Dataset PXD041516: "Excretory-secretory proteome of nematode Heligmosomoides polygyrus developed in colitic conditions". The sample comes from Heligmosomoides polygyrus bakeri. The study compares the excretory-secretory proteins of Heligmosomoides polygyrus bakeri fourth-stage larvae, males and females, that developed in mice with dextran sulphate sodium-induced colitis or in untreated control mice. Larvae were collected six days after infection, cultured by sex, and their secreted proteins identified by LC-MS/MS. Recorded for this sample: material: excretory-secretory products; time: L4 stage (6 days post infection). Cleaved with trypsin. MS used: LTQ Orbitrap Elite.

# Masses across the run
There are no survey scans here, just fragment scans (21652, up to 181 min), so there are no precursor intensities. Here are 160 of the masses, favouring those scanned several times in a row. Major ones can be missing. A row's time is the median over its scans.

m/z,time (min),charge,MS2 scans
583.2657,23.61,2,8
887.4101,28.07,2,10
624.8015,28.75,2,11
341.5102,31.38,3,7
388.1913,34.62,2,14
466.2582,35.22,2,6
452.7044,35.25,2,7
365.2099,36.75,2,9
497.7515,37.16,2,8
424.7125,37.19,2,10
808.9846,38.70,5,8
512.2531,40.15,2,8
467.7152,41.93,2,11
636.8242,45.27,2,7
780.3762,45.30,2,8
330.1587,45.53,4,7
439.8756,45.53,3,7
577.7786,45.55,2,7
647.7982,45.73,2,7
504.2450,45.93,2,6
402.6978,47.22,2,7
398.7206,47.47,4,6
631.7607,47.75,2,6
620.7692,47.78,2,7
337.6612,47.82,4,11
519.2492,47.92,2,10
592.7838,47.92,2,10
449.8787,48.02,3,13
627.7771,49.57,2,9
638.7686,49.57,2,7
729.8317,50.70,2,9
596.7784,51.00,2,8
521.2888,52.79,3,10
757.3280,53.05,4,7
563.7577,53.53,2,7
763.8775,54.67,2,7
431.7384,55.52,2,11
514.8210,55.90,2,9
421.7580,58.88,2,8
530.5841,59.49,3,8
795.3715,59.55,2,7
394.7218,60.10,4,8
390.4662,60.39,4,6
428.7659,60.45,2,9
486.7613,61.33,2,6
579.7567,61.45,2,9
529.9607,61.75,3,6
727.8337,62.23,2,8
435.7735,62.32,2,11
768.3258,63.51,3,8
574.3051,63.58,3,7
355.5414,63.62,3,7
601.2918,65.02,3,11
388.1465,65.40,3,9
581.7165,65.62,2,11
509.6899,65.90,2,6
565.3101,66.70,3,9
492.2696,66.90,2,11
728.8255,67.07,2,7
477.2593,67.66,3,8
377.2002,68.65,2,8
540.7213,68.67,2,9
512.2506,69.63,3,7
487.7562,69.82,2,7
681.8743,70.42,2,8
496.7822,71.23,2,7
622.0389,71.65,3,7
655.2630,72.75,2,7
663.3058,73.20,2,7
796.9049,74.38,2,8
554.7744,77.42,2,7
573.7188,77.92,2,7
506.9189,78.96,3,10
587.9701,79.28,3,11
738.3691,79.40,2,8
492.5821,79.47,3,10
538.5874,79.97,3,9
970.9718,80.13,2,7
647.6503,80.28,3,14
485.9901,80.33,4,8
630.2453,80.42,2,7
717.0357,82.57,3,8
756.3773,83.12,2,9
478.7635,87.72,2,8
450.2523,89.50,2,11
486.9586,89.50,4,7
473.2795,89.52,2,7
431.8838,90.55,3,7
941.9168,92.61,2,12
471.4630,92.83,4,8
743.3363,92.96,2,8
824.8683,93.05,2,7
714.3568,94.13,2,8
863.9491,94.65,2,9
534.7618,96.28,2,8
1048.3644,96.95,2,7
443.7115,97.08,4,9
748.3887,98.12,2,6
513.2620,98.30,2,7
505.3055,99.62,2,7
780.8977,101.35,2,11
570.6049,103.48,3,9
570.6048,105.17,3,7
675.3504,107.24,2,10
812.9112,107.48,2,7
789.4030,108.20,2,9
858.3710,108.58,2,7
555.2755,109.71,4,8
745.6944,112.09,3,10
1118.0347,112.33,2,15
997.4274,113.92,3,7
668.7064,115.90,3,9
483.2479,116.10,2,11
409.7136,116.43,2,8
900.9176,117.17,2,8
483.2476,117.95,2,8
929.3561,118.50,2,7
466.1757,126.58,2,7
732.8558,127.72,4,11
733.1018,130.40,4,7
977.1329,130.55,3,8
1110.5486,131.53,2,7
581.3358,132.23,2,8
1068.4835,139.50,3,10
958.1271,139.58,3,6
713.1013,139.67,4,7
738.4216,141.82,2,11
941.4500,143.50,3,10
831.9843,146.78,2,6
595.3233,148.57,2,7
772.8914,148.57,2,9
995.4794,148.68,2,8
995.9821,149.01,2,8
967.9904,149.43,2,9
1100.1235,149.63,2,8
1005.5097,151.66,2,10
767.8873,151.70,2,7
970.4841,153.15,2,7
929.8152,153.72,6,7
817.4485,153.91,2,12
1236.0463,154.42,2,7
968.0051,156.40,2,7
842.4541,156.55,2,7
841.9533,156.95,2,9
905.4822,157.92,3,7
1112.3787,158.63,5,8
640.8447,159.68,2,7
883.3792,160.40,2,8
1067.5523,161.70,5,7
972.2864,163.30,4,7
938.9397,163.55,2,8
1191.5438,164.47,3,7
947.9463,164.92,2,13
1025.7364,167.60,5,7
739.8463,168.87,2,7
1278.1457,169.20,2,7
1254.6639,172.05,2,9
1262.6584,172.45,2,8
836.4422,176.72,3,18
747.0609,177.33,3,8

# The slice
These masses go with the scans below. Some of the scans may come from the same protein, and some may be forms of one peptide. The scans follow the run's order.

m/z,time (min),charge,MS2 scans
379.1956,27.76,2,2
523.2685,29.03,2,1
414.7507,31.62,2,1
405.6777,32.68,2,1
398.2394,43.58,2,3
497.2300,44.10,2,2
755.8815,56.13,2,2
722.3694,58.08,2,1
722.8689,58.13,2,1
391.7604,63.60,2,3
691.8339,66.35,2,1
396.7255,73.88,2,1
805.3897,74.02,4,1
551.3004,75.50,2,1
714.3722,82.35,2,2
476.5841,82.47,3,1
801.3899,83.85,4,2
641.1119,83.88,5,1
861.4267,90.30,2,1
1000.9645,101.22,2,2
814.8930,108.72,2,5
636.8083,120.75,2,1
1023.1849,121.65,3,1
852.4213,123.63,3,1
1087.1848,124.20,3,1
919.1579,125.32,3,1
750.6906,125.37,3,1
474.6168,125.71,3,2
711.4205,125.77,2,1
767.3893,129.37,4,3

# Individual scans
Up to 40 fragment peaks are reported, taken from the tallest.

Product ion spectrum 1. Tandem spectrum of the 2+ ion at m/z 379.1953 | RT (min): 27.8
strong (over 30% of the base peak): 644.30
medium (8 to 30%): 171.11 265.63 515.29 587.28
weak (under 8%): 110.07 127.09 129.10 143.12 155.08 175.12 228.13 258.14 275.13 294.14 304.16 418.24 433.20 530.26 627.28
Best candidate: IGGPEER
Estimated probability: 99%
Lower-ranked matches: none in contention
Labelled peaks:
a2	143.12
b2	171.11
y1	175.12
b3	228.13
y4 2+	265.63
y5 2+	294.14
y2	304.16
y3	433.20
y4	530.26
y5	587.28
y6-NH3	627.28
y6	644.30

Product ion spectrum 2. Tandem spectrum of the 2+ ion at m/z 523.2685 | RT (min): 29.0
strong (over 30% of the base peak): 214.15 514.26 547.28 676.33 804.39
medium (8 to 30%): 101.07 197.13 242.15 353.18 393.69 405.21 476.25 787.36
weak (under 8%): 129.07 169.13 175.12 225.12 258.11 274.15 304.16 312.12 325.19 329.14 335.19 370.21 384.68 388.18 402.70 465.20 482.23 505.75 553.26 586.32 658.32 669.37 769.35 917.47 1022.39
Best candidate: QIQEAATER
Estimated probability: 99%
Lower-ranked matches: none in contention
Labelled peaks:
a1	101.07
y1	175.12
a2	214.15
b2-NH3	225.12
b2	242.15
QE internal	258.11
y5 2+	274.15
y2	304.16
QEA internal	329.14
b3-NH3	353.18
b3	370.21
y3-NH3	388.18
y7-H2O 2+	393.69
y7 2+	402.70
y3	405.21
y4	476.25
b4-NH3	482.23
prec-H2O 2+	514.26
y5	547.28
b5-NH3	553.26
y6-H2O	658.32
y6	676.33
y7-NH3	787.36
y7	804.39
y8	917.47

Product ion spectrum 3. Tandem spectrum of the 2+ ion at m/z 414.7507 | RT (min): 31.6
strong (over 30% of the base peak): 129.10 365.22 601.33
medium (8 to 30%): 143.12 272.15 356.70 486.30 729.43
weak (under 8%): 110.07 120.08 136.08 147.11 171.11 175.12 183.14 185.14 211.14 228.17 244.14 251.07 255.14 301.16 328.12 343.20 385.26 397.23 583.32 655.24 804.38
Best candidate: VKDTLPR
Estimated probability: 99%
Lower-ranked matches: none in contention
Labelled peaks:
y1	175.12
b2-NH3	211.14
b2	228.17
y2-NH3	255.14
b3	343.20
y6-NH3 2+	356.70
y6 2+	365.22
y3	385.26
y4	486.30
y5-H2O	583.32
y5	601.33
y6	729.43

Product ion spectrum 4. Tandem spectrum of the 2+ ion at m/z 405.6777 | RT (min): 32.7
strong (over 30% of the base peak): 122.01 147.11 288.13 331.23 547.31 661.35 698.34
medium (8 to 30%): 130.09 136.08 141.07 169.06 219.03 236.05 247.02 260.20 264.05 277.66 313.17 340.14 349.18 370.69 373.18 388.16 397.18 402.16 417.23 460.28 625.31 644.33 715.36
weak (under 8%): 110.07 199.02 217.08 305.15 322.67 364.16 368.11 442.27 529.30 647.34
Best candidate: C[Methylthio]NSEALK
Estimated probability: 99%
Lower-ranked matches: none in contention
Labelled peaks:
a1	122.01
y1-NH3	130.09
y1	147.11
SE internal	217.08
a2	236.05
b2-NH3	247.02
y2	260.20
b2	264.05
y6-NH3 2+	322.67
NSEA internal	402.16
y4-H2O	442.27
y4	460.28
y5-H2O	529.30
y5	547.31
y6-NH3	644.33
y6	661.35

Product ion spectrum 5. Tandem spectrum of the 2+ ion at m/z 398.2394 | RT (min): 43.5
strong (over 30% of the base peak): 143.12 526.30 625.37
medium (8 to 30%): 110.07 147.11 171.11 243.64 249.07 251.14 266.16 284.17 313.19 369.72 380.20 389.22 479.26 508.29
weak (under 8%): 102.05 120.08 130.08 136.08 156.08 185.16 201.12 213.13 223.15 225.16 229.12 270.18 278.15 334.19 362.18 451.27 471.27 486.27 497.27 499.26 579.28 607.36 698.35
Best candidate: GLVELHK
Estimated probability: 25%
Lower-ranked matches: other (confidence 75%)
Labelled peaks:
Imm-E	102.05
Imm-H	110.07
a2	143.12
b2	171.11
VE-CO internal	201.12
VE internal	229.12
y2-H2O	266.16
b3	270.18
y2	284.17
y5 2+	313.19
VELH internal	479.26
y4-H2O	508.29
y4	526.30
y5-H2O	607.36
y5	625.37

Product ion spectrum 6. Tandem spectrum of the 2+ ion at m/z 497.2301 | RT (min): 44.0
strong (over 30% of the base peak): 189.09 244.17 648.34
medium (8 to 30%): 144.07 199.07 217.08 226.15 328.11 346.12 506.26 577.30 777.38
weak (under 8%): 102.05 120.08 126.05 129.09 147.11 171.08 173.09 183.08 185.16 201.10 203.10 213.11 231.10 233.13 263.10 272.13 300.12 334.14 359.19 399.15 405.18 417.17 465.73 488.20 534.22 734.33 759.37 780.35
Best candidate: DTEAAFDPK
Estimated probability: 99%
Lower-ranked matches: none in contention
Labelled peaks:
Imm-E	102.05
Imm-F	120.08
a2	189.09
b2-H2O	199.07
TE-CO internal	203.10
b2	217.08
TE internal	231.10
y2	244.17
FD internal	263.10
EAA internal	272.13
b3-H2O	328.11
AFD internal	334.14
b3	346.12
y3	359.19
b4-H2O	399.15
AAFD internal	405.18
b5	488.20
y4	506.26
y5	577.30
y6	648.34
y7-H2O	759.37
y7	777.38

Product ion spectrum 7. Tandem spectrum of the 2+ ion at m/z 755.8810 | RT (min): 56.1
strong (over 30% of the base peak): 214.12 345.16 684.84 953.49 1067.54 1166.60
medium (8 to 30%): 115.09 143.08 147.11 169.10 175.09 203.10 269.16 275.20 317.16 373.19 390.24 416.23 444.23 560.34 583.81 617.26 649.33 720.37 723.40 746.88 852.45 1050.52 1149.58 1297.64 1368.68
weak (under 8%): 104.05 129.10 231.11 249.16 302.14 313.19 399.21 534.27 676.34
Best candidate: AAAMVNTEYGLDKK
Estimated probability: 99%
Lower-ranked matches: none in contention
Labelled peaks:
Imm-M	104.05
a2	115.09
y1-H2O	129.10
b2	143.08
y1	147.11
b3	214.12
MV internal	231.11
y2	275.20
a4	317.16
b4	345.16
AAMV internal	373.19
y3	390.24
a5	416.23
b5	444.23
y9 2+	534.27
y5	560.34
y10 2+	583.81
y11 2+	649.33
y12-NH3 2+	676.34
y12 2+	684.84
y13 2+	720.37
y6	723.40
prec-H2O 2+	746.88
y7	852.45
y8	953.49
y9-NH3	1050.52
y9	1067.54
y10-NH3	1149.58
y10	1166.60
y11	1297.64
y12	1368.68

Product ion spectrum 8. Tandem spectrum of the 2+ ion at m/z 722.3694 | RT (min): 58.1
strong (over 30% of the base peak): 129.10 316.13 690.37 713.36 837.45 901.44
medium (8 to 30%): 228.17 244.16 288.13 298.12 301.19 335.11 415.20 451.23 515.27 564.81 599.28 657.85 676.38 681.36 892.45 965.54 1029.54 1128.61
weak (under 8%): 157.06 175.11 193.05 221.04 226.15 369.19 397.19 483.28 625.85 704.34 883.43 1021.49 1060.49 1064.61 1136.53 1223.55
Best candidate: EWVKPENM[Oxidation]LGPK
Estimated probability: 99%
Lower-ranked matches: none in contention
Labelled peaks:
y1-H2O	129.10
VK internal	228.17
y2	244.16
a2	288.13
b2-H2O	298.12
y3	301.19
b2	316.13
b3-H2O	397.19
b3	415.20
y8 2+	451.23
y9-CH4SO 2+	483.28
y9 2+	515.27
y10 2+	564.81
y11-CH4SO 2+	625.85
y11 2+	657.85
prec-CH4SO 2+	690.37
prec-H2O 2+	713.36
y8-CH4SO	837.45
b7	883.43
y8	901.44
y9-CH4SO	965.54
y9	1029.54
y10-CH4SO	1064.61
y10	1128.61

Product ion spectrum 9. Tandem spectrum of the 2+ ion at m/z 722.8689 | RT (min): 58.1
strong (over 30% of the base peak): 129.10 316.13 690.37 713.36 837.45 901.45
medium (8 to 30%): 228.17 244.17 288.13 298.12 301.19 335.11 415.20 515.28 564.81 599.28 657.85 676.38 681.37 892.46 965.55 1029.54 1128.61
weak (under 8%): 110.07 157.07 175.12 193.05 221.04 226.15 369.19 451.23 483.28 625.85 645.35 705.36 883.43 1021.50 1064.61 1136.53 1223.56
Best candidate: EWVKPENM[Oxidation]LGPK with an M+1 precursor
Estimated probability: 90%
Lower-ranked matches: EWVKP[Oxidation]ENMLGPK with an M+1 precursor (confidence 5%)
The peaks do not settle the modification site.
Labelled peaks, taking the likeliest candidate:
y1-H2O	129.10
VK internal	228.17
y2	244.17
a2	288.13
b2-H2O	298.12
y3	301.19
b2	316.13
b3	415.20
y8 2+	451.23
y9-CH4SO 2+	483.28
y9 2+	515.28
y10 2+	564.81
y11-CH4SO 2+	625.85
y11 2+	657.85
prec-CH4SO 2+	690.37
prec-H2O 2+	713.36
y8-CH4SO	837.45
b7	883.43
y8	901.45
y9-CH4SO	965.55
y9	1029.54
y10-CH4SO	1064.61
y10	1128.61

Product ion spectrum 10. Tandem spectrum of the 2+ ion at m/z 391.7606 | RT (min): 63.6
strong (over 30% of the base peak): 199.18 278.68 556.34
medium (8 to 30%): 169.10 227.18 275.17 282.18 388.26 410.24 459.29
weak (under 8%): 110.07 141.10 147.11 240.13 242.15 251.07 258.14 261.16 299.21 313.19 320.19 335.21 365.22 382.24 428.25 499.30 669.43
Best candidate: LLPALQK
Estimated probability: 98%
Lower-ranked matches: none in contention
Labelled peaks:
PA-CO internal	141.10
y1	147.11
PA internal	169.10
a2	199.18
b2	227.18
LQ internal	242.15
y2-NH3	258.14
y2	275.17
y5 2+	278.68
LPA internal	282.18
ALQ internal	313.19
y6 2+	335.21
y3	388.26
PALQ internal	410.24
y4	459.29
y5	556.34
y6	669.43

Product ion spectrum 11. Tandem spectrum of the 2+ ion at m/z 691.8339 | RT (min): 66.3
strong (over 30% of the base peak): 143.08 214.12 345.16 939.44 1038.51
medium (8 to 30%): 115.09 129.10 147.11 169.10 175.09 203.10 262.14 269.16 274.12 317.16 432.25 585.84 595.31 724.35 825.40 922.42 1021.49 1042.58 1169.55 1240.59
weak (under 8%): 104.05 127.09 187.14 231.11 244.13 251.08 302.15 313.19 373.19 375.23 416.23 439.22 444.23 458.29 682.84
Against scan 7, this peptide measures about 128.09 Da lighter. Recurring here: that scan's b2, b3, b4, b5 and y1. Moved by the same mass: that scan's y3 to 262.14 (y2 here), y5 to 432.25 (y4 here), y6 to 595.31 (y5 here), y7 to 724.35 (y6 here), y8 to 825.40 (y7 here).
Best candidate: AAAMVNTEYGLDK
Estimated probability: 99%
Lower-ranked matches: none in contention
Labelled peaks:
Imm-M	104.05
a2	115.09
b2	143.08
y1	147.11
b3	214.12
MV internal	231.11
y2	262.14
AAM internal	274.12
a4	317.16
b4	345.16
AAMV internal	373.19
y3	375.23
a5	416.23
y4	432.25
b5	444.23
y5	595.31
y6	724.35
y7	825.40
y8-NH3	922.42
y8	939.44
y9-NH3	1021.49
y9	1038.51
y10	1169.55
y11	1240.59

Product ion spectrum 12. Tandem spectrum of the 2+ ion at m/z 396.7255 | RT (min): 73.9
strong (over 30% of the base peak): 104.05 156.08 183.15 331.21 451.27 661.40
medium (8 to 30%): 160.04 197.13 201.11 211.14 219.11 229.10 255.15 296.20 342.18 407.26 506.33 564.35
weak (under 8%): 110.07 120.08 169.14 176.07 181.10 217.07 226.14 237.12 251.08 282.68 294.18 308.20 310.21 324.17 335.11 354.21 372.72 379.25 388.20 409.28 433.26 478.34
Best candidate: MPLPVVH
Estimated probability: 99%
Lower-ranked matches: none in contention
Labelled peaks:
Imm-M	104.05
Imm-H	110.07
y1	156.08
PV-CO internal	169.14
PL-CO internal	183.15
PV internal	197.13
PL internal	211.14
y4 2+	226.14
b2	229.10
y2	255.15
y5 2+	282.68
PVV internal	296.20
PLP internal	308.20
LPV internal	310.21
b3-H2O	324.17
y6 2+	331.21
b3	342.18
y3	354.21
PLPV internal	407.26
LPVV internal	409.28
y4-H2O	433.26
y4	451.27
PLPVV internal	506.33
y5	564.35
y6	661.40

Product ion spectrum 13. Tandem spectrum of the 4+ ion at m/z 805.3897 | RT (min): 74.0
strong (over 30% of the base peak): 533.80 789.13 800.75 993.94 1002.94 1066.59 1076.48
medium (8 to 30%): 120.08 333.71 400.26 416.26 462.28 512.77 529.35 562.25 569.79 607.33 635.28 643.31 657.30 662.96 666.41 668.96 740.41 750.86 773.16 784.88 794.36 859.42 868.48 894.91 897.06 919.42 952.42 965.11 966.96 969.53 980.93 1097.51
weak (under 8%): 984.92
Best candidate: KPVHPNDHVNM[Oxidation]SQSSNDTFPTAMHIAVAR with an M+1 precursor
Estimated probability: 98%
Lower-ranked matches: none in contention
Labelled peaks:
Imm-F	120.08
y6 2+	333.71
y4	416.26
b9 2+	512.77
y5	529.35
y10 2+	533.80
b10 2+	569.79
y11 2+	607.33
b17 3+	635.28
b11 2+	643.31
y6	666.41
b18 3+	668.96
b13 2+	750.86
prec-CH4SO 4+	789.13
y16 2+	859.42
y8	868.48
b16 2+	894.91
b24 3+	897.06
y25 3+	919.42
b17 2+	952.42
y26 3+	965.11
y18 2+	966.96
y9	969.53
b18-H2O 2+	993.94
b18 2+	1002.94
y10	1066.59
b19 2+	1076.48
y20 2+	1097.51

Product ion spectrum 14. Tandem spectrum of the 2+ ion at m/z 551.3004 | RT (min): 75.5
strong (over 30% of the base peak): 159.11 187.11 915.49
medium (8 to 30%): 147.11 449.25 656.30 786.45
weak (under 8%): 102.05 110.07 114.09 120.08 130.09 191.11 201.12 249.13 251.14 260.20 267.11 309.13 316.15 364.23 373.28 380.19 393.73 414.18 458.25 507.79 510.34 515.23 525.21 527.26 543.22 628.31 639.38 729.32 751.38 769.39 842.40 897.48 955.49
Best candidate: SVEFEHIIK
Estimated probability: 99%
Lower-ranked matches: none in contention
Labelled peaks:
Imm-E	102.05
Imm-H	110.07
Imm-F	120.08
y1-NH3	130.09
a2	159.11
b2	187.11
y2	260.20
EH internal	267.11
b3	316.15
y3	373.28
EHI internal	380.19
y6 2+	393.73
FEH internal	414.18
y7-H2O 2+	449.25
y7 2+	458.25
y8 2+	507.79
y4	510.34
FEHI internal	527.26
EFEH internal	543.22
b6	729.32
y6	786.45
b7	842.40
y7-H2O	897.48
y7	915.49
b8	955.49

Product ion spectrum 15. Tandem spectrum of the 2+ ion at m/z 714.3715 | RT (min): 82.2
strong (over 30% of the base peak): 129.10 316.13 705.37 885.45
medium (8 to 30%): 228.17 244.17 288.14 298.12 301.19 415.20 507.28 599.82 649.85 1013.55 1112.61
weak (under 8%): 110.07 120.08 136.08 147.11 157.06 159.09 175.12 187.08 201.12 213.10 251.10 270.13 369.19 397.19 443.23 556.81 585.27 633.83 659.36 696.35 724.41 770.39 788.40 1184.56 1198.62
Against scan 8, this peptide measures about 16.00 Da lighter. Recurring here: that scan's b2, b3, y2 and y3. Moved by the same mass, divided by the ion's charge: that scan's y8 to 885.45, y8 2+ to 443.23, y9 to 1013.55, y9 2+ to 507.28, y10 to 1112.61.
Best candidate: EWVKPENMLGPK
Estimated probability: 99%
Lower-ranked matches: none in contention
Labelled peaks:
y1-H2O	129.10
Imm-W	159.09
VK internal	228.17
y2	244.17
a2	288.14
b2-H2O	298.12
y3	301.19
b2	316.13
b3-H2O	397.19
b3	415.20
y8 2+	443.23
y9 2+	507.28
y10 2+	556.81
PENML internal	585.27
y11 2+	649.85
y6	659.36
prec-H2O 2+	705.37
y7-H2O	770.39
y7	788.40
y8	885.45
y9	1013.55
y10	1112.61

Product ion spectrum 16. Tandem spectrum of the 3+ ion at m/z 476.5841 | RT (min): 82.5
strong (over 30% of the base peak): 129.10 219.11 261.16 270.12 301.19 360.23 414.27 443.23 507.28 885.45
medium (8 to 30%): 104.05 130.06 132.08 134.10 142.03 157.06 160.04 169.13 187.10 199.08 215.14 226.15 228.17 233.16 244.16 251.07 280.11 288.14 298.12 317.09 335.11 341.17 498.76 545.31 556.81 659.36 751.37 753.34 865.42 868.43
The same neutral mass as scan 15, in a different charge state and at about the same time. The peaks in common include that scan's y2, y3, y6, y8, y8 2+, y9 2+ and y10 2+.
Best candidate: EWVKPENMLGPK
Estimated probability: 99%
Lower-ranked matches: none in contention
Labelled peaks:
Imm-M	104.05
y1-H2O	129.10
VK internal	228.17
y2	244.16
b2-H2O	298.12
y3	301.19
y4	414.27
y8 2+	443.23
y9-NH3 2+	498.76
y9 2+	507.28
y5	545.31
y10 2+	556.81
y6	659.36
b7-H2O	865.42
y8-NH3	868.43
y8	885.45

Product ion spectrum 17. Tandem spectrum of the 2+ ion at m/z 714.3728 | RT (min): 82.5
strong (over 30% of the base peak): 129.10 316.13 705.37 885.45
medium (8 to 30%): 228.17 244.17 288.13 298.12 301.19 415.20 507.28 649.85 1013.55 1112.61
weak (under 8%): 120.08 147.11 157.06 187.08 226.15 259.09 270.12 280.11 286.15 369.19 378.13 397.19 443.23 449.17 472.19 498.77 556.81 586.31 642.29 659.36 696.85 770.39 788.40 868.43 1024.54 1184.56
The same neutral mass as scan 16, at another charge and at about the same time. Shared peaks include scan 16's y2, y3, y6, y8, y8 2+, y9 2+ and y10 2+.
Best candidate: EWVKPENMLGPK
Estimated probability: 99%
Lower-ranked matches: none in contention
Labelled peaks:
y1-H2O	129.10
VK internal	228.17
y2	244.17
a2	288.13
b2-H2O	298.12
y3	301.19
b2	316.13
b3-H2O	397.19
b3	415.20
y8 2+	443.23
PENM internal	472.19
y9-NH3 2+	498.77
y9 2+	507.28
y10 2+	556.81
PENMLG internal	642.29
y11 2+	649.85
y6	659.36
prec-H2O 2+	705.37
y7-H2O	770.39
y7	788.40
y8	885.45
y9	1013.55
y10	1112.61

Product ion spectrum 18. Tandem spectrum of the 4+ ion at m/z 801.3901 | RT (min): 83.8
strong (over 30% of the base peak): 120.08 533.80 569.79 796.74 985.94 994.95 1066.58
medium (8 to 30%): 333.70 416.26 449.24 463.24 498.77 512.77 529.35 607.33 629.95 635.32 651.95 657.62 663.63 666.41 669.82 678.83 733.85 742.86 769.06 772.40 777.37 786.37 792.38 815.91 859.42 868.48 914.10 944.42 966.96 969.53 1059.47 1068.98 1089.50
Best candidate: KPVHPNDHVNMSQSSNDTFPTAMHIAVAR with an M+1 precursor
Estimated probability: 99%
Lower-ranked matches: none in contention
Labelled peaks:
Imm-F	120.08
y6 2+	333.70
y4	416.26
b9 2+	512.77
y5	529.35
y10 2+	533.80
b10 2+	569.79
y11 2+	607.33
b17 3+	629.95
b11 2+	635.32
b18 3+	663.63
y6	666.41
b12-H2O 2+	669.82
b12 2+	678.83
b13-H2O 2+	733.85
b13 2+	742.86
y14 2+	772.40
b14-H2O 2+	777.37
b14 2+	786.37
y15 2+	815.91
y16 2+	859.42
y8	868.48
b17 2+	944.42
y18 2+	966.96
y9	969.53
b18-H2O 2+	985.94
b18 2+	994.95
b19-H2O 2+	1059.47
y10	1066.58
y20 2+	1089.50

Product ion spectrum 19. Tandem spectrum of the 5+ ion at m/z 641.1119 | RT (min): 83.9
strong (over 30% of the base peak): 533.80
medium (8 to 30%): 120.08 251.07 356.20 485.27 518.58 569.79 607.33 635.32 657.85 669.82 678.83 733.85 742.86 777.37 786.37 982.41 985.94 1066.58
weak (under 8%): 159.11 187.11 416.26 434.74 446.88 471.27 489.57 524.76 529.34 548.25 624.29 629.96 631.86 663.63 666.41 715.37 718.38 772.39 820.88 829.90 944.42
Best candidate: KPVHPNDHVNMSQSSNDTFPTAMHIAVAR
Estimated probability: 99%
Lower-ranked matches: none in contention
Labelled peaks:
Imm-F	120.08
y10 3+	356.20
y4	416.26
y8 2+	434.74
y9 2+	485.27
y5	529.34
y10 2+	533.80
b10 2+	569.79
y11 2+	607.33
b11 2+	635.32
y12 2+	657.85
b18 3+	663.63
y6	666.41
b12-H2O 2+	669.82
b12 2+	678.83
y13 2+	715.37
b13-H2O 2+	733.85
b13 2+	742.86
y14 2+	772.39
b14-H2O 2+	777.37
b14 2+	786.37
b15-H2O 2+	820.88
b17 2+	944.42
b18-H2O 2+	985.94
y10	1066.58

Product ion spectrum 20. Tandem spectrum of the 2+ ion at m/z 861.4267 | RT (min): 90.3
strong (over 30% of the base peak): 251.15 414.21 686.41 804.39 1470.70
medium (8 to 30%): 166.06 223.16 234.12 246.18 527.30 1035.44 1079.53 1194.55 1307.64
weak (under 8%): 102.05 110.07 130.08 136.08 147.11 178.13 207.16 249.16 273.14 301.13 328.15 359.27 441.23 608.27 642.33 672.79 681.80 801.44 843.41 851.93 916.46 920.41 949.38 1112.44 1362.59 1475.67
Best candidate: HYLIEEKLC[Methylthio]ENGVK with an M+1 precursor
Estimated probability: 70%
Lower-ranked matches: other (confidence 30%)
Labelled peaks:
Imm-E	102.05
Imm-H	110.07
y1-NH3	130.08
Imm-Y	136.08
y1	147.11
y2	246.18
a2	273.14
b2	301.13
b3	414.21
b4	527.30
prec-H2O 2+	851.93
y10	1194.55
y11	1307.64
b12	1475.67

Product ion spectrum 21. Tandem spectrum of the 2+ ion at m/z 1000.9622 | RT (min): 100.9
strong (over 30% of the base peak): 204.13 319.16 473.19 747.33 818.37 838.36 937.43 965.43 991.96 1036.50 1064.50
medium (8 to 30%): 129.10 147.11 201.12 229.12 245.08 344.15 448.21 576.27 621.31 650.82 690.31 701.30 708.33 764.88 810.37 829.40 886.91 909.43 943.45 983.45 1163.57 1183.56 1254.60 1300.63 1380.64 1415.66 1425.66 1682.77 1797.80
Best candidate: DLDEIDHVVFAGNQEN[Deamidated]GK
Estimated probability: 99%
Lower-ranked matches: none in contention
Labelled peaks:
y1-H2O	129.10
y1	147.11
a2	201.12
y2	204.13
b2	229.12
DE internal	245.08
y3	319.16
b3	344.15
y4	448.21
b4	473.19
y5	576.27
y12 2+	650.82
y6	690.31
b6	701.30
y13 2+	708.33
y7	747.33
y14 2+	764.88
a7	810.37
y8	818.37
y15 2+	829.40
b7	838.36
y16 2+	886.91
a8	909.43
b8	937.43
y17 2+	943.45
y9	965.43
prec-H2O 2+	991.96
b9	1036.50
y10	1064.50
y11	1163.57
b10	1183.56
b11	1254.60
y12	1300.63
y13	1415.66
b13	1425.66
b15	1682.77
b16	1797.80

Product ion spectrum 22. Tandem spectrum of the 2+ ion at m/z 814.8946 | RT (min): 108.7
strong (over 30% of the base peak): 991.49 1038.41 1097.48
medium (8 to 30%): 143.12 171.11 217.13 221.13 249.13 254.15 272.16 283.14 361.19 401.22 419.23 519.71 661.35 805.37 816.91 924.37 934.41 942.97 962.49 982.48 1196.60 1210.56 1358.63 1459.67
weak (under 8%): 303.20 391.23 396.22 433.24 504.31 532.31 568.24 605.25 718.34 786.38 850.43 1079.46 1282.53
Best candidate: AVTFIYESLEDGER
Estimated probability: 99%
Lower-ranked matches: none in contention
Labelled peaks:
a2	143.12
b2	171.11
b3-H2O	254.15
b3	272.16
y3	361.19
b4-H2O	401.22
b4	419.23
b5	532.31
y5	605.25
y6	718.34
y7	805.37
y8	934.41
y9-H2O	1079.46
y9	1097.48
y10	1210.56

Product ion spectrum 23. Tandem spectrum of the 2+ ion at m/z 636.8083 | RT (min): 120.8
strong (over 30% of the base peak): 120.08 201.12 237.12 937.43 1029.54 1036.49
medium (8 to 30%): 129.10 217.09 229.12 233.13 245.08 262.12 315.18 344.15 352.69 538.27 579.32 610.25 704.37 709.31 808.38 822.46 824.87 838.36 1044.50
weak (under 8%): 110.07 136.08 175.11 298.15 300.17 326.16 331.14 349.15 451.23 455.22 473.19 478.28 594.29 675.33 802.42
Relative to scan 21, this peptide measures about 728.31 Da lighter. Shared peaks include scan 21's b2, b3, b4, b7, b8 and b9. Moved by the same mass: that scan's y9 to 237.12 (y2 here).
Best candidate: DLDEIDHVVFA
Estimated probability: 99%
Lower-ranked matches: none in contention
Labelled peaks:
Imm-H	110.07
Imm-F	120.08
a2	201.12
b2	229.12
y2	237.12
b3	344.15
DHVV internal	451.23
b4	473.19
b7	838.36
b8	937.43
b9	1036.49
y9	1044.50

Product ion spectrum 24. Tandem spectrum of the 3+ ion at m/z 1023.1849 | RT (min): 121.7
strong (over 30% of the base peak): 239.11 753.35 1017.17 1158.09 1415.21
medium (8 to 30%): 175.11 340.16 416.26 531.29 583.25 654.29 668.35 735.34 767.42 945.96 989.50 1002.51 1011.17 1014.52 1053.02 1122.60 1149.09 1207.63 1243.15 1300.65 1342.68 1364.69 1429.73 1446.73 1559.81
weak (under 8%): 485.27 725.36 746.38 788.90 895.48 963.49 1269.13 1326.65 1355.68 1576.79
Best candidate: THTQDAVPLTLGQEFSGYVQQVHN[Deamidated]GIAR
Estimated probability: 90%
Lower-ranked matches: none in contention
Labelled peaks:
b2	239.11
b3	340.16
y5	531.29
b5	583.25
b6	654.29
y6	668.35
a7	725.36
b7-H2O	735.34
b14 2+	746.38
b7	753.35
y7	767.42
y14 2+	788.90
y8	895.48
y17 2+	945.96
b9	963.49
y27 3+	989.50
y18 2+	1002.51
prec-H2O 3+	1017.17
y19 2+	1053.02
y10	1122.60
y21-H2O 2+	1149.09
y21 2+	1158.09
y22 2+	1207.63
y23 2+	1243.15
b23 2+	1269.13
y24 2+	1300.65
b24 2+	1326.65
y12	1342.68
y25-H2O 2+	1355.68
y25 2+	1364.69
y26 2+	1415.21
y13	1429.73
y14	1576.79

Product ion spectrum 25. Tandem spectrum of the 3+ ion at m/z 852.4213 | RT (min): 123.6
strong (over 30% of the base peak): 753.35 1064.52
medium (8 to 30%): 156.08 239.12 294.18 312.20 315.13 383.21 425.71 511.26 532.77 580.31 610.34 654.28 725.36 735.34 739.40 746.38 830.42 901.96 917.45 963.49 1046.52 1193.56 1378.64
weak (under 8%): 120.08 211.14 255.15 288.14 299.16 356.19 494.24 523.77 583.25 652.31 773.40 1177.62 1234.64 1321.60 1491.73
Against scan 24, this peptide measures about 512.29 Da lighter. Recurring here: that scan's b2, b6, b7, b9 and b14 2+. Moved by the same mass, divided by the ion's charge: that scan's y13 to 917.45 (y8 here), y21 2+ to 901.96 (y16 2+ here).
Best candidate: THTQDAVPLTLGQEFSGYVQQVH
Estimated probability: 99%
Lower-ranked matches: none in contention
Labelled peaks:
Imm-F	120.08
y1	156.08
b2	239.12
y2	255.15
QDA internal	315.13
VQQ internal	356.19
y3	383.21
b8 2+	425.71
y4-NH3	494.24
y4	511.26
b10-H2O 2+	523.77
b10 2+	532.77
b11-H2O 2+	580.31
y5	610.34
y11-H2O 2+	652.31
b6	654.28
a7	725.36
b7-H2O	735.34
b14 2+	746.38
b7	753.35
y6	773.40
y7	830.42
y16 2+	901.96
y8	917.45
b9	963.49
b10-H2O	1046.52
b11	1177.62
y10	1193.56
b12	1234.64
y12	1378.64
b14	1491.73

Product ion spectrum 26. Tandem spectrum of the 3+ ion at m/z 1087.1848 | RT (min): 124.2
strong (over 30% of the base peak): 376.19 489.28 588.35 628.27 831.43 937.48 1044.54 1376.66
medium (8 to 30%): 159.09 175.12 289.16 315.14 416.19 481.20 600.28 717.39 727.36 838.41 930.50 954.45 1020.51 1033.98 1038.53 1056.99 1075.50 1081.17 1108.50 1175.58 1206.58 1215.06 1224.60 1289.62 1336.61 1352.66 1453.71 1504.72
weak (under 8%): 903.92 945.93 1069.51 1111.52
Best candidate: LDDHFPLVTWQTGSGTQSNMNVNEVISNR
Estimated probability: 99%
Lower-ranked matches: none in contention
Labelled peaks:
Imm-W	159.09
y1	175.12
y2	289.16
WQ internal	315.14
y3	376.19
TWQ internal	416.19
b4	481.20
y4	489.28
y5	588.35
a5	600.28
b5	628.27
y6	717.39
b12 2+	727.36
y7	831.43
b7	838.41
y17 2+	903.92
y8	930.50
b8	937.48
y18-NH3 2+	945.93
y18 2+	954.45
b9-H2O	1020.51
b19-H2O 2+	1033.98
b9	1038.53
y9	1044.54
b20 2+	1108.50
y20 2+	1111.52
y10	1175.58
b22 2+	1215.06
b10	1224.60
y11	1289.62
b24 2+	1336.61
b11	1352.66
y12	1376.66
b12	1453.71
y13	1504.72

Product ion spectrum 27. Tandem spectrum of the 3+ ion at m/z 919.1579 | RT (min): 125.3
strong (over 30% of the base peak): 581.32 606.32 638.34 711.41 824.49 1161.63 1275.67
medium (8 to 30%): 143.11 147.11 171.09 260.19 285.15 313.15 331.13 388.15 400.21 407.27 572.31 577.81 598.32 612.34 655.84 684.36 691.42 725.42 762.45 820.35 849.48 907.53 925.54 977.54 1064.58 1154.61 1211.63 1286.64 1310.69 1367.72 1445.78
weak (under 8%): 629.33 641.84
Best candidate: VPAATSAIITNDGVGINPSQSAGNIFLK
Estimated probability: 75%
Lower-ranked matches: PVAATSAIITNDGVGINPSQSAGNIFLK (confidence 25%)
These differ by one swap of neighbours.
Labelled peaks, taking the likeliest candidate:
y1	147.11
PSQ internal	313.15
TND internal	331.13
TNDG internal	388.15
y3	407.27
y11-H2O 2+	572.31
y11 2+	581.32
b7	598.32
y12-H2O 2+	629.33
y12 2+	638.34
y6	691.42
b8	711.41
y7	762.45
b9	824.49
y8	849.48
b10-H2O	907.53
b10	925.54
y9	977.54
y10	1064.58
b12	1154.61
y11	1161.63
b13	1211.63
y12	1275.67
b14	1310.69
b15	1367.72
y14	1445.78

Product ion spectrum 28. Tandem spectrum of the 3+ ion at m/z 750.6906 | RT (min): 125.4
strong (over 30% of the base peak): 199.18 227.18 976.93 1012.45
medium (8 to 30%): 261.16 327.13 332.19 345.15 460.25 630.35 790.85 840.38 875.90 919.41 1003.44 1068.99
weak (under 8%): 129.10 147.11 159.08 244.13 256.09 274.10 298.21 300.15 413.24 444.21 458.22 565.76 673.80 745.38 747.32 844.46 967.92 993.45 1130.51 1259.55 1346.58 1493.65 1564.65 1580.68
Best candidate: LLADSAVSFSEHC[Methylthio]VDGIQANK
Estimated probability: 99%
Lower-ranked matches: none in contention
Labelled peaks:
y1	147.11
a2	199.18
b2	227.18
y2-NH3	244.13
ADS-H2O internal	256.09
y2	261.16
ADS internal	274.10
LAD internal	300.15
y3	332.19
b4	413.24
y4	460.25
y10 2+	565.76
y6	630.35
y12 2+	673.80
y7	745.38
y13 2+	747.32
y14 2+	790.85
y15 2+	840.38
y8	844.46
y16 2+	875.90
y17 2+	919.41
y18-H2O 2+	967.92
y18 2+	976.93
y9	993.45
y19-H2O 2+	1003.44
y19 2+	1012.45
y20 2+	1068.99
y10	1130.51
y11	1259.55
y12	1346.58
y13	1493.65
y14	1580.68

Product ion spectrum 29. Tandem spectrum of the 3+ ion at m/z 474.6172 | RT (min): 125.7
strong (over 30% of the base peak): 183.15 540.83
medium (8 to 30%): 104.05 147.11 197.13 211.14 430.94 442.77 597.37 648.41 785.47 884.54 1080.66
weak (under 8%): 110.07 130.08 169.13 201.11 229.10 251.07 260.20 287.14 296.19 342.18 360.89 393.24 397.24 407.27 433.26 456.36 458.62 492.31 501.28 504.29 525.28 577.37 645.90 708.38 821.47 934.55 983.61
Against scan 12, this peptide measures about 629.39 Da heavier. Recurring here: that scan's b2 and b3. Moved by the same mass, divided by the ion's charge: scan 12's y1 to 785.47 (y7 here), y2 to 884.54 (y8 here), y3 to 983.61 (y9 here), y4 to 1080.66 (y10 here), y4 2+ to 540.83 (y10 2+ here).
Best candidate: MPLPVVHAFGILK
Estimated probability: 99%
Lower-ranked matches: none in contention
Labelled peaks:
Imm-M	104.05
Imm-H	110.07
y1	147.11
PV-CO internal	169.13
PL-CO internal	183.15
PV internal	197.13
a2	201.11
PL internal	211.14
b2	229.10
y2	260.20
b3	342.18
y10 3+	360.89
y7 2+	393.24
PLPV internal	407.27
y12 3+	430.94
PVVH internal	433.26
y8 2+	442.77
y9 2+	492.31
PVVHA internal	504.29
b10 2+	525.28
y10 2+	540.83
y5	577.37
y11 2+	597.37
y12 2+	645.90
y6	648.41
y7	785.47
y8	884.54
y9	983.61
y10	1080.66

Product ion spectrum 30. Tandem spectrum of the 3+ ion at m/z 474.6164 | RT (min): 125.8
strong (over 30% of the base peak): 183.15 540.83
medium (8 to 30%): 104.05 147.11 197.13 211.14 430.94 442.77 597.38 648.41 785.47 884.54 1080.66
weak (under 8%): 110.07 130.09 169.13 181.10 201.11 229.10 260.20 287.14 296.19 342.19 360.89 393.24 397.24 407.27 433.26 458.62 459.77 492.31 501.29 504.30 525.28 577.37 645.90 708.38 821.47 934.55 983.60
Same precursor as scan 29 and at about the same time. The peaks in common include scan 29's y9, y9 2+, y10, y10 2+, y10 3+, y11 2+, y12 2+ and y12 3+.
Best candidate: MPLPVVHAFGILK
Estimated probability: 99%
Lower-ranked matches: none in contention
Labelled peaks:
Imm-M	104.05
Imm-H	110.07
y1-NH3	130.09
y1	147.11
PV-CO internal	169.13
PL-CO internal	183.15
PV internal	197.13
a2	201.11
PL internal	211.14
b2	229.10
y2	260.20
b3	342.19
y10 3+	360.89
y7 2+	393.24
PLPV internal	407.27
y12 3+	430.94
PVVH internal	433.26
y8 2+	442.77
y9 2+	492.31
PVVHA internal	504.30
b10 2+	525.28
y10 2+	540.83
y5	577.37
y11 2+	597.38
y12 2+	645.90
y6	648.41
y7	785.47
y8	884.54
y9	983.60
y10	1080.66

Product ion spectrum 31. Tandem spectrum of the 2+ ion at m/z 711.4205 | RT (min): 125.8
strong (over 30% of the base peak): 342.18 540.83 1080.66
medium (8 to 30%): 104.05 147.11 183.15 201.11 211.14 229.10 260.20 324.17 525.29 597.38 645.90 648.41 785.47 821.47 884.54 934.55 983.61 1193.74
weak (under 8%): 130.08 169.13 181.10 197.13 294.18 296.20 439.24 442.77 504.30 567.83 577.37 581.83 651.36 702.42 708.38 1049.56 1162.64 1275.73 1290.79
Same neutral mass as scan 30, at another charge and at about the same time. The peaks in common include that scan's y7, y8, y8 2+, y9, y10, y10 2+, y11 2+ and y12 2+.
Best candidate: MPLPVVHAFGILK
Estimated probability: 99%
Lower-ranked matches: none in contention
Labelled peaks:
Imm-M	104.05
y1-NH3	130.08
y1	147.11
PL-CO internal	183.15
PV internal	197.13
a2	201.11
PL internal	211.14
b2	229.10
y2	260.20
PVV internal	296.20
b3-H2O	324.17
b3	342.18
b4	439.24
y8 2+	442.77
PVVHA internal	504.30
b10 2+	525.29
y10 2+	540.83
y5	577.37
b11 2+	581.83
y11 2+	597.38
y12 2+	645.90
y6	648.41
PVVHAF internal	651.36
prec-H2O 2+	702.42
y7	785.47
y8	884.54
y9	983.61
b10	1049.56
y10	1080.66
b11	1162.64
y11	1193.74
b12	1275.73
y12	1290.79

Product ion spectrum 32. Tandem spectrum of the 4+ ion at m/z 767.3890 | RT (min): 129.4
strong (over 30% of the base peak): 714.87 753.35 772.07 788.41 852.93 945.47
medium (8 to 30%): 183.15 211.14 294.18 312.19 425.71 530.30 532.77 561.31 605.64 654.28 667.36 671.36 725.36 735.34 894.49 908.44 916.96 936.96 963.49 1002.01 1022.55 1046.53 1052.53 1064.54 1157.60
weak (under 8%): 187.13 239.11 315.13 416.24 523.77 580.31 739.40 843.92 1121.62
Relative to scan 24, the neutral mass is about 1.01 Da lighter. The peaks in common include scan 24's b2, b6, b7 and b9. Shifted by that mass, divided by the ion's charge: that scan's y10 to 1121.62, y14 2+ to 788.41, y17 2+ to 945.47, y18 2+ to 1002.01, y19 2+ to 1052.53.
Best candidate: THTQDAVPLTLGQEFSGYVQQVHNGIAR
Estimated probability: 99%
Lower-ranked matches: none in contention
Labelled peaks:
PL-CO internal	183.15
PL internal	211.14
b2	239.11
PLT-H2O internal	294.18
PLT internal	312.19
QDA internal	315.13
b8 2+	425.71
b10-H2O 2+	523.77
y5	530.30
b10 2+	532.77
y10 2+	561.31
b11-H2O 2+	580.31
b6	654.28
y6	667.36
y12 2+	671.36
y13 2+	714.87
a7	725.36
b7-H2O	735.34
b7	753.35
y21 3+	772.07
y14 2+	788.41
y15-H2O 2+	843.92
y15 2+	852.93
y8	894.49
y16-NH3 2+	908.44
y16 2+	916.96
y17-NH3 2+	936.96
y17 2+	945.47
b9	963.49
y18 2+	1002.01
y9	1022.55
b10-H2O	1046.53
y19 2+	1052.53
b10	1064.54
y10	1121.62
y21 2+	1157.60

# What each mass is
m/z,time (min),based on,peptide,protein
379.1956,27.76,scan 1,IGGPEER,fumarate hydratase (A0A183F3M4)
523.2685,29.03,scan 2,QIQEAATER,Ground-like domain-containing protein (A0A183G7B0)
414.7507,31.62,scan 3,VKDTLPR,fumarate hydratase (A0A183F3M4)
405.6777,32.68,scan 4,C[Methylthio]NSEALK,Ground-like domain-containing protein (A0A183G7B0)
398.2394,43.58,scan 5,GLVELHK (only a guess),"Oncosphere protein (A0A183F2E3), if the peptide is right"
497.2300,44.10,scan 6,DTEAAFDPK,Ground-like domain-containing protein (A0A183G7B0)
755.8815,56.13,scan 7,AAAMVNTEYGLDKK,fumarate hydratase (A0A183F3M4)
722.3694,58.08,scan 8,EWVKPENM[Oxidation]LGPK,fumarate hydratase (A0A183F3M4)
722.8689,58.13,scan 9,EWVKPENM[Oxidation]LGPK with an M+1 precursor (site uncertain),fumarate hydratase (A0A183F3M4)
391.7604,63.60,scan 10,LLPALQK,fumarate hydratase (A0A183F3M4)
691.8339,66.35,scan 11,AAAMVNTEYGLDK,fumarate hydratase (A0A183F3M4)
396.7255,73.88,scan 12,MPLPVVH,fumarate hydratase (A0A183F3M4)
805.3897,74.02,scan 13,KPVHPNDHVNM[Oxidation]SQSSNDTFPTAMHIAVAR with an M+1 precursor,fumarate hydratase (A0A183F3M4)
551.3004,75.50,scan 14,SVEFEHIIK,fumarate hydratase (A0A183F3M4)
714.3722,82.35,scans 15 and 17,EWVKPENMLGPK,fumarate hydratase (A0A183F3M4)
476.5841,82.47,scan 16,EWVKPENMLGPK,fumarate hydratase (A0A183F3M4)
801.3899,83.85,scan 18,KPVHPNDHVNMSQSSNDTFPTAMHIAVAR with an M+1 precursor,fumarate hydratase (A0A183F3M4)
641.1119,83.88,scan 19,KPVHPNDHVNMSQSSNDTFPTAMHIAVAR,fumarate hydratase (A0A183F3M4)
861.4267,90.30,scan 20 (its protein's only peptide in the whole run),HYLIEEKLC[Methylthio]ENGVK with an M+1 precursor (uncertain),"SH3 domain-containing protein (A0A183GNS6), if the peptide is right (rests on one peptide)"
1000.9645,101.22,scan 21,DLDEIDHVVFAGNQEN[Deamidated]GK,Oncosphere protein (A0A183F2E3)
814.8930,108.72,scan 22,AVTFIYESLEDGER,Oncosphere protein (A0A183F2E3)
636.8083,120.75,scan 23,DLDEIDHVVFA,Oncosphere protein (A0A183F2E3)
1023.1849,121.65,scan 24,THTQDAVPLTLGQEFSGYVQQVHN[Deamidated]GIAR,fumarate hydratase (A0A183F3M4)
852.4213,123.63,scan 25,THTQDAVPLTLGQEFSGYVQQVH,fumarate hydratase (A0A183F3M4)
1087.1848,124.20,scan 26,LDDHFPLVTWQTGSGTQSNMNVNEVISNR,fumarate hydratase (A0A183F3M4)
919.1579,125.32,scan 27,VPAATSAIITNDGVGINPSQSAGNIFLK (uncertain),"Ubiquitin-fold modifier 1 (A0A183GJH7), if the peptide is right"
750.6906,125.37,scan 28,LLADSAVSFSEHC[Methylthio]VDGIQANK,fumarate hydratase (A0A183F3M4)
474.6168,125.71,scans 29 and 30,MPLPVVHAFGILK,fumarate hydratase (A0A183F3M4)
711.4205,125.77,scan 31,MPLPVVHAFGILK,fumarate hydratase (A0A183F3M4)
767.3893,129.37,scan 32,THTQDAVPLTLGQEFSGYVQQVHNGIAR,fumarate hydratase (A0A183F3M4)

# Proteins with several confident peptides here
- Scans 1, 3, 7, 8, 9, 10, 11, 12, 13, 14, 15, 16, 17, 18, 19, 24, 25, 26, 28, 29, 30, 31 and 32: 14 peptides of fumarate hydratase (HPBE_LOCUS767, A0A183F3M4). These scans cover residues 51-70, 72-85, 102-130, 143-171, 177-183, 192-200, 204-238, 392-412 and 459-470 of its 470 residues.
- Scans 2, 4 and 6: 3 peptides of Ground-like domain-containing protein (HPBE_LOCUS17655, A0A183G7B0). These scans cover residues 150-165 and 182-190 of its 230 residues.
- Scans 21, 22 and 23: 3 peptides of Oncosphere protein (HPBE_LOCUS290, A0A183F2E3). These scans cover residues 69-100 of its 128 residues. Scan 5 may belong here too.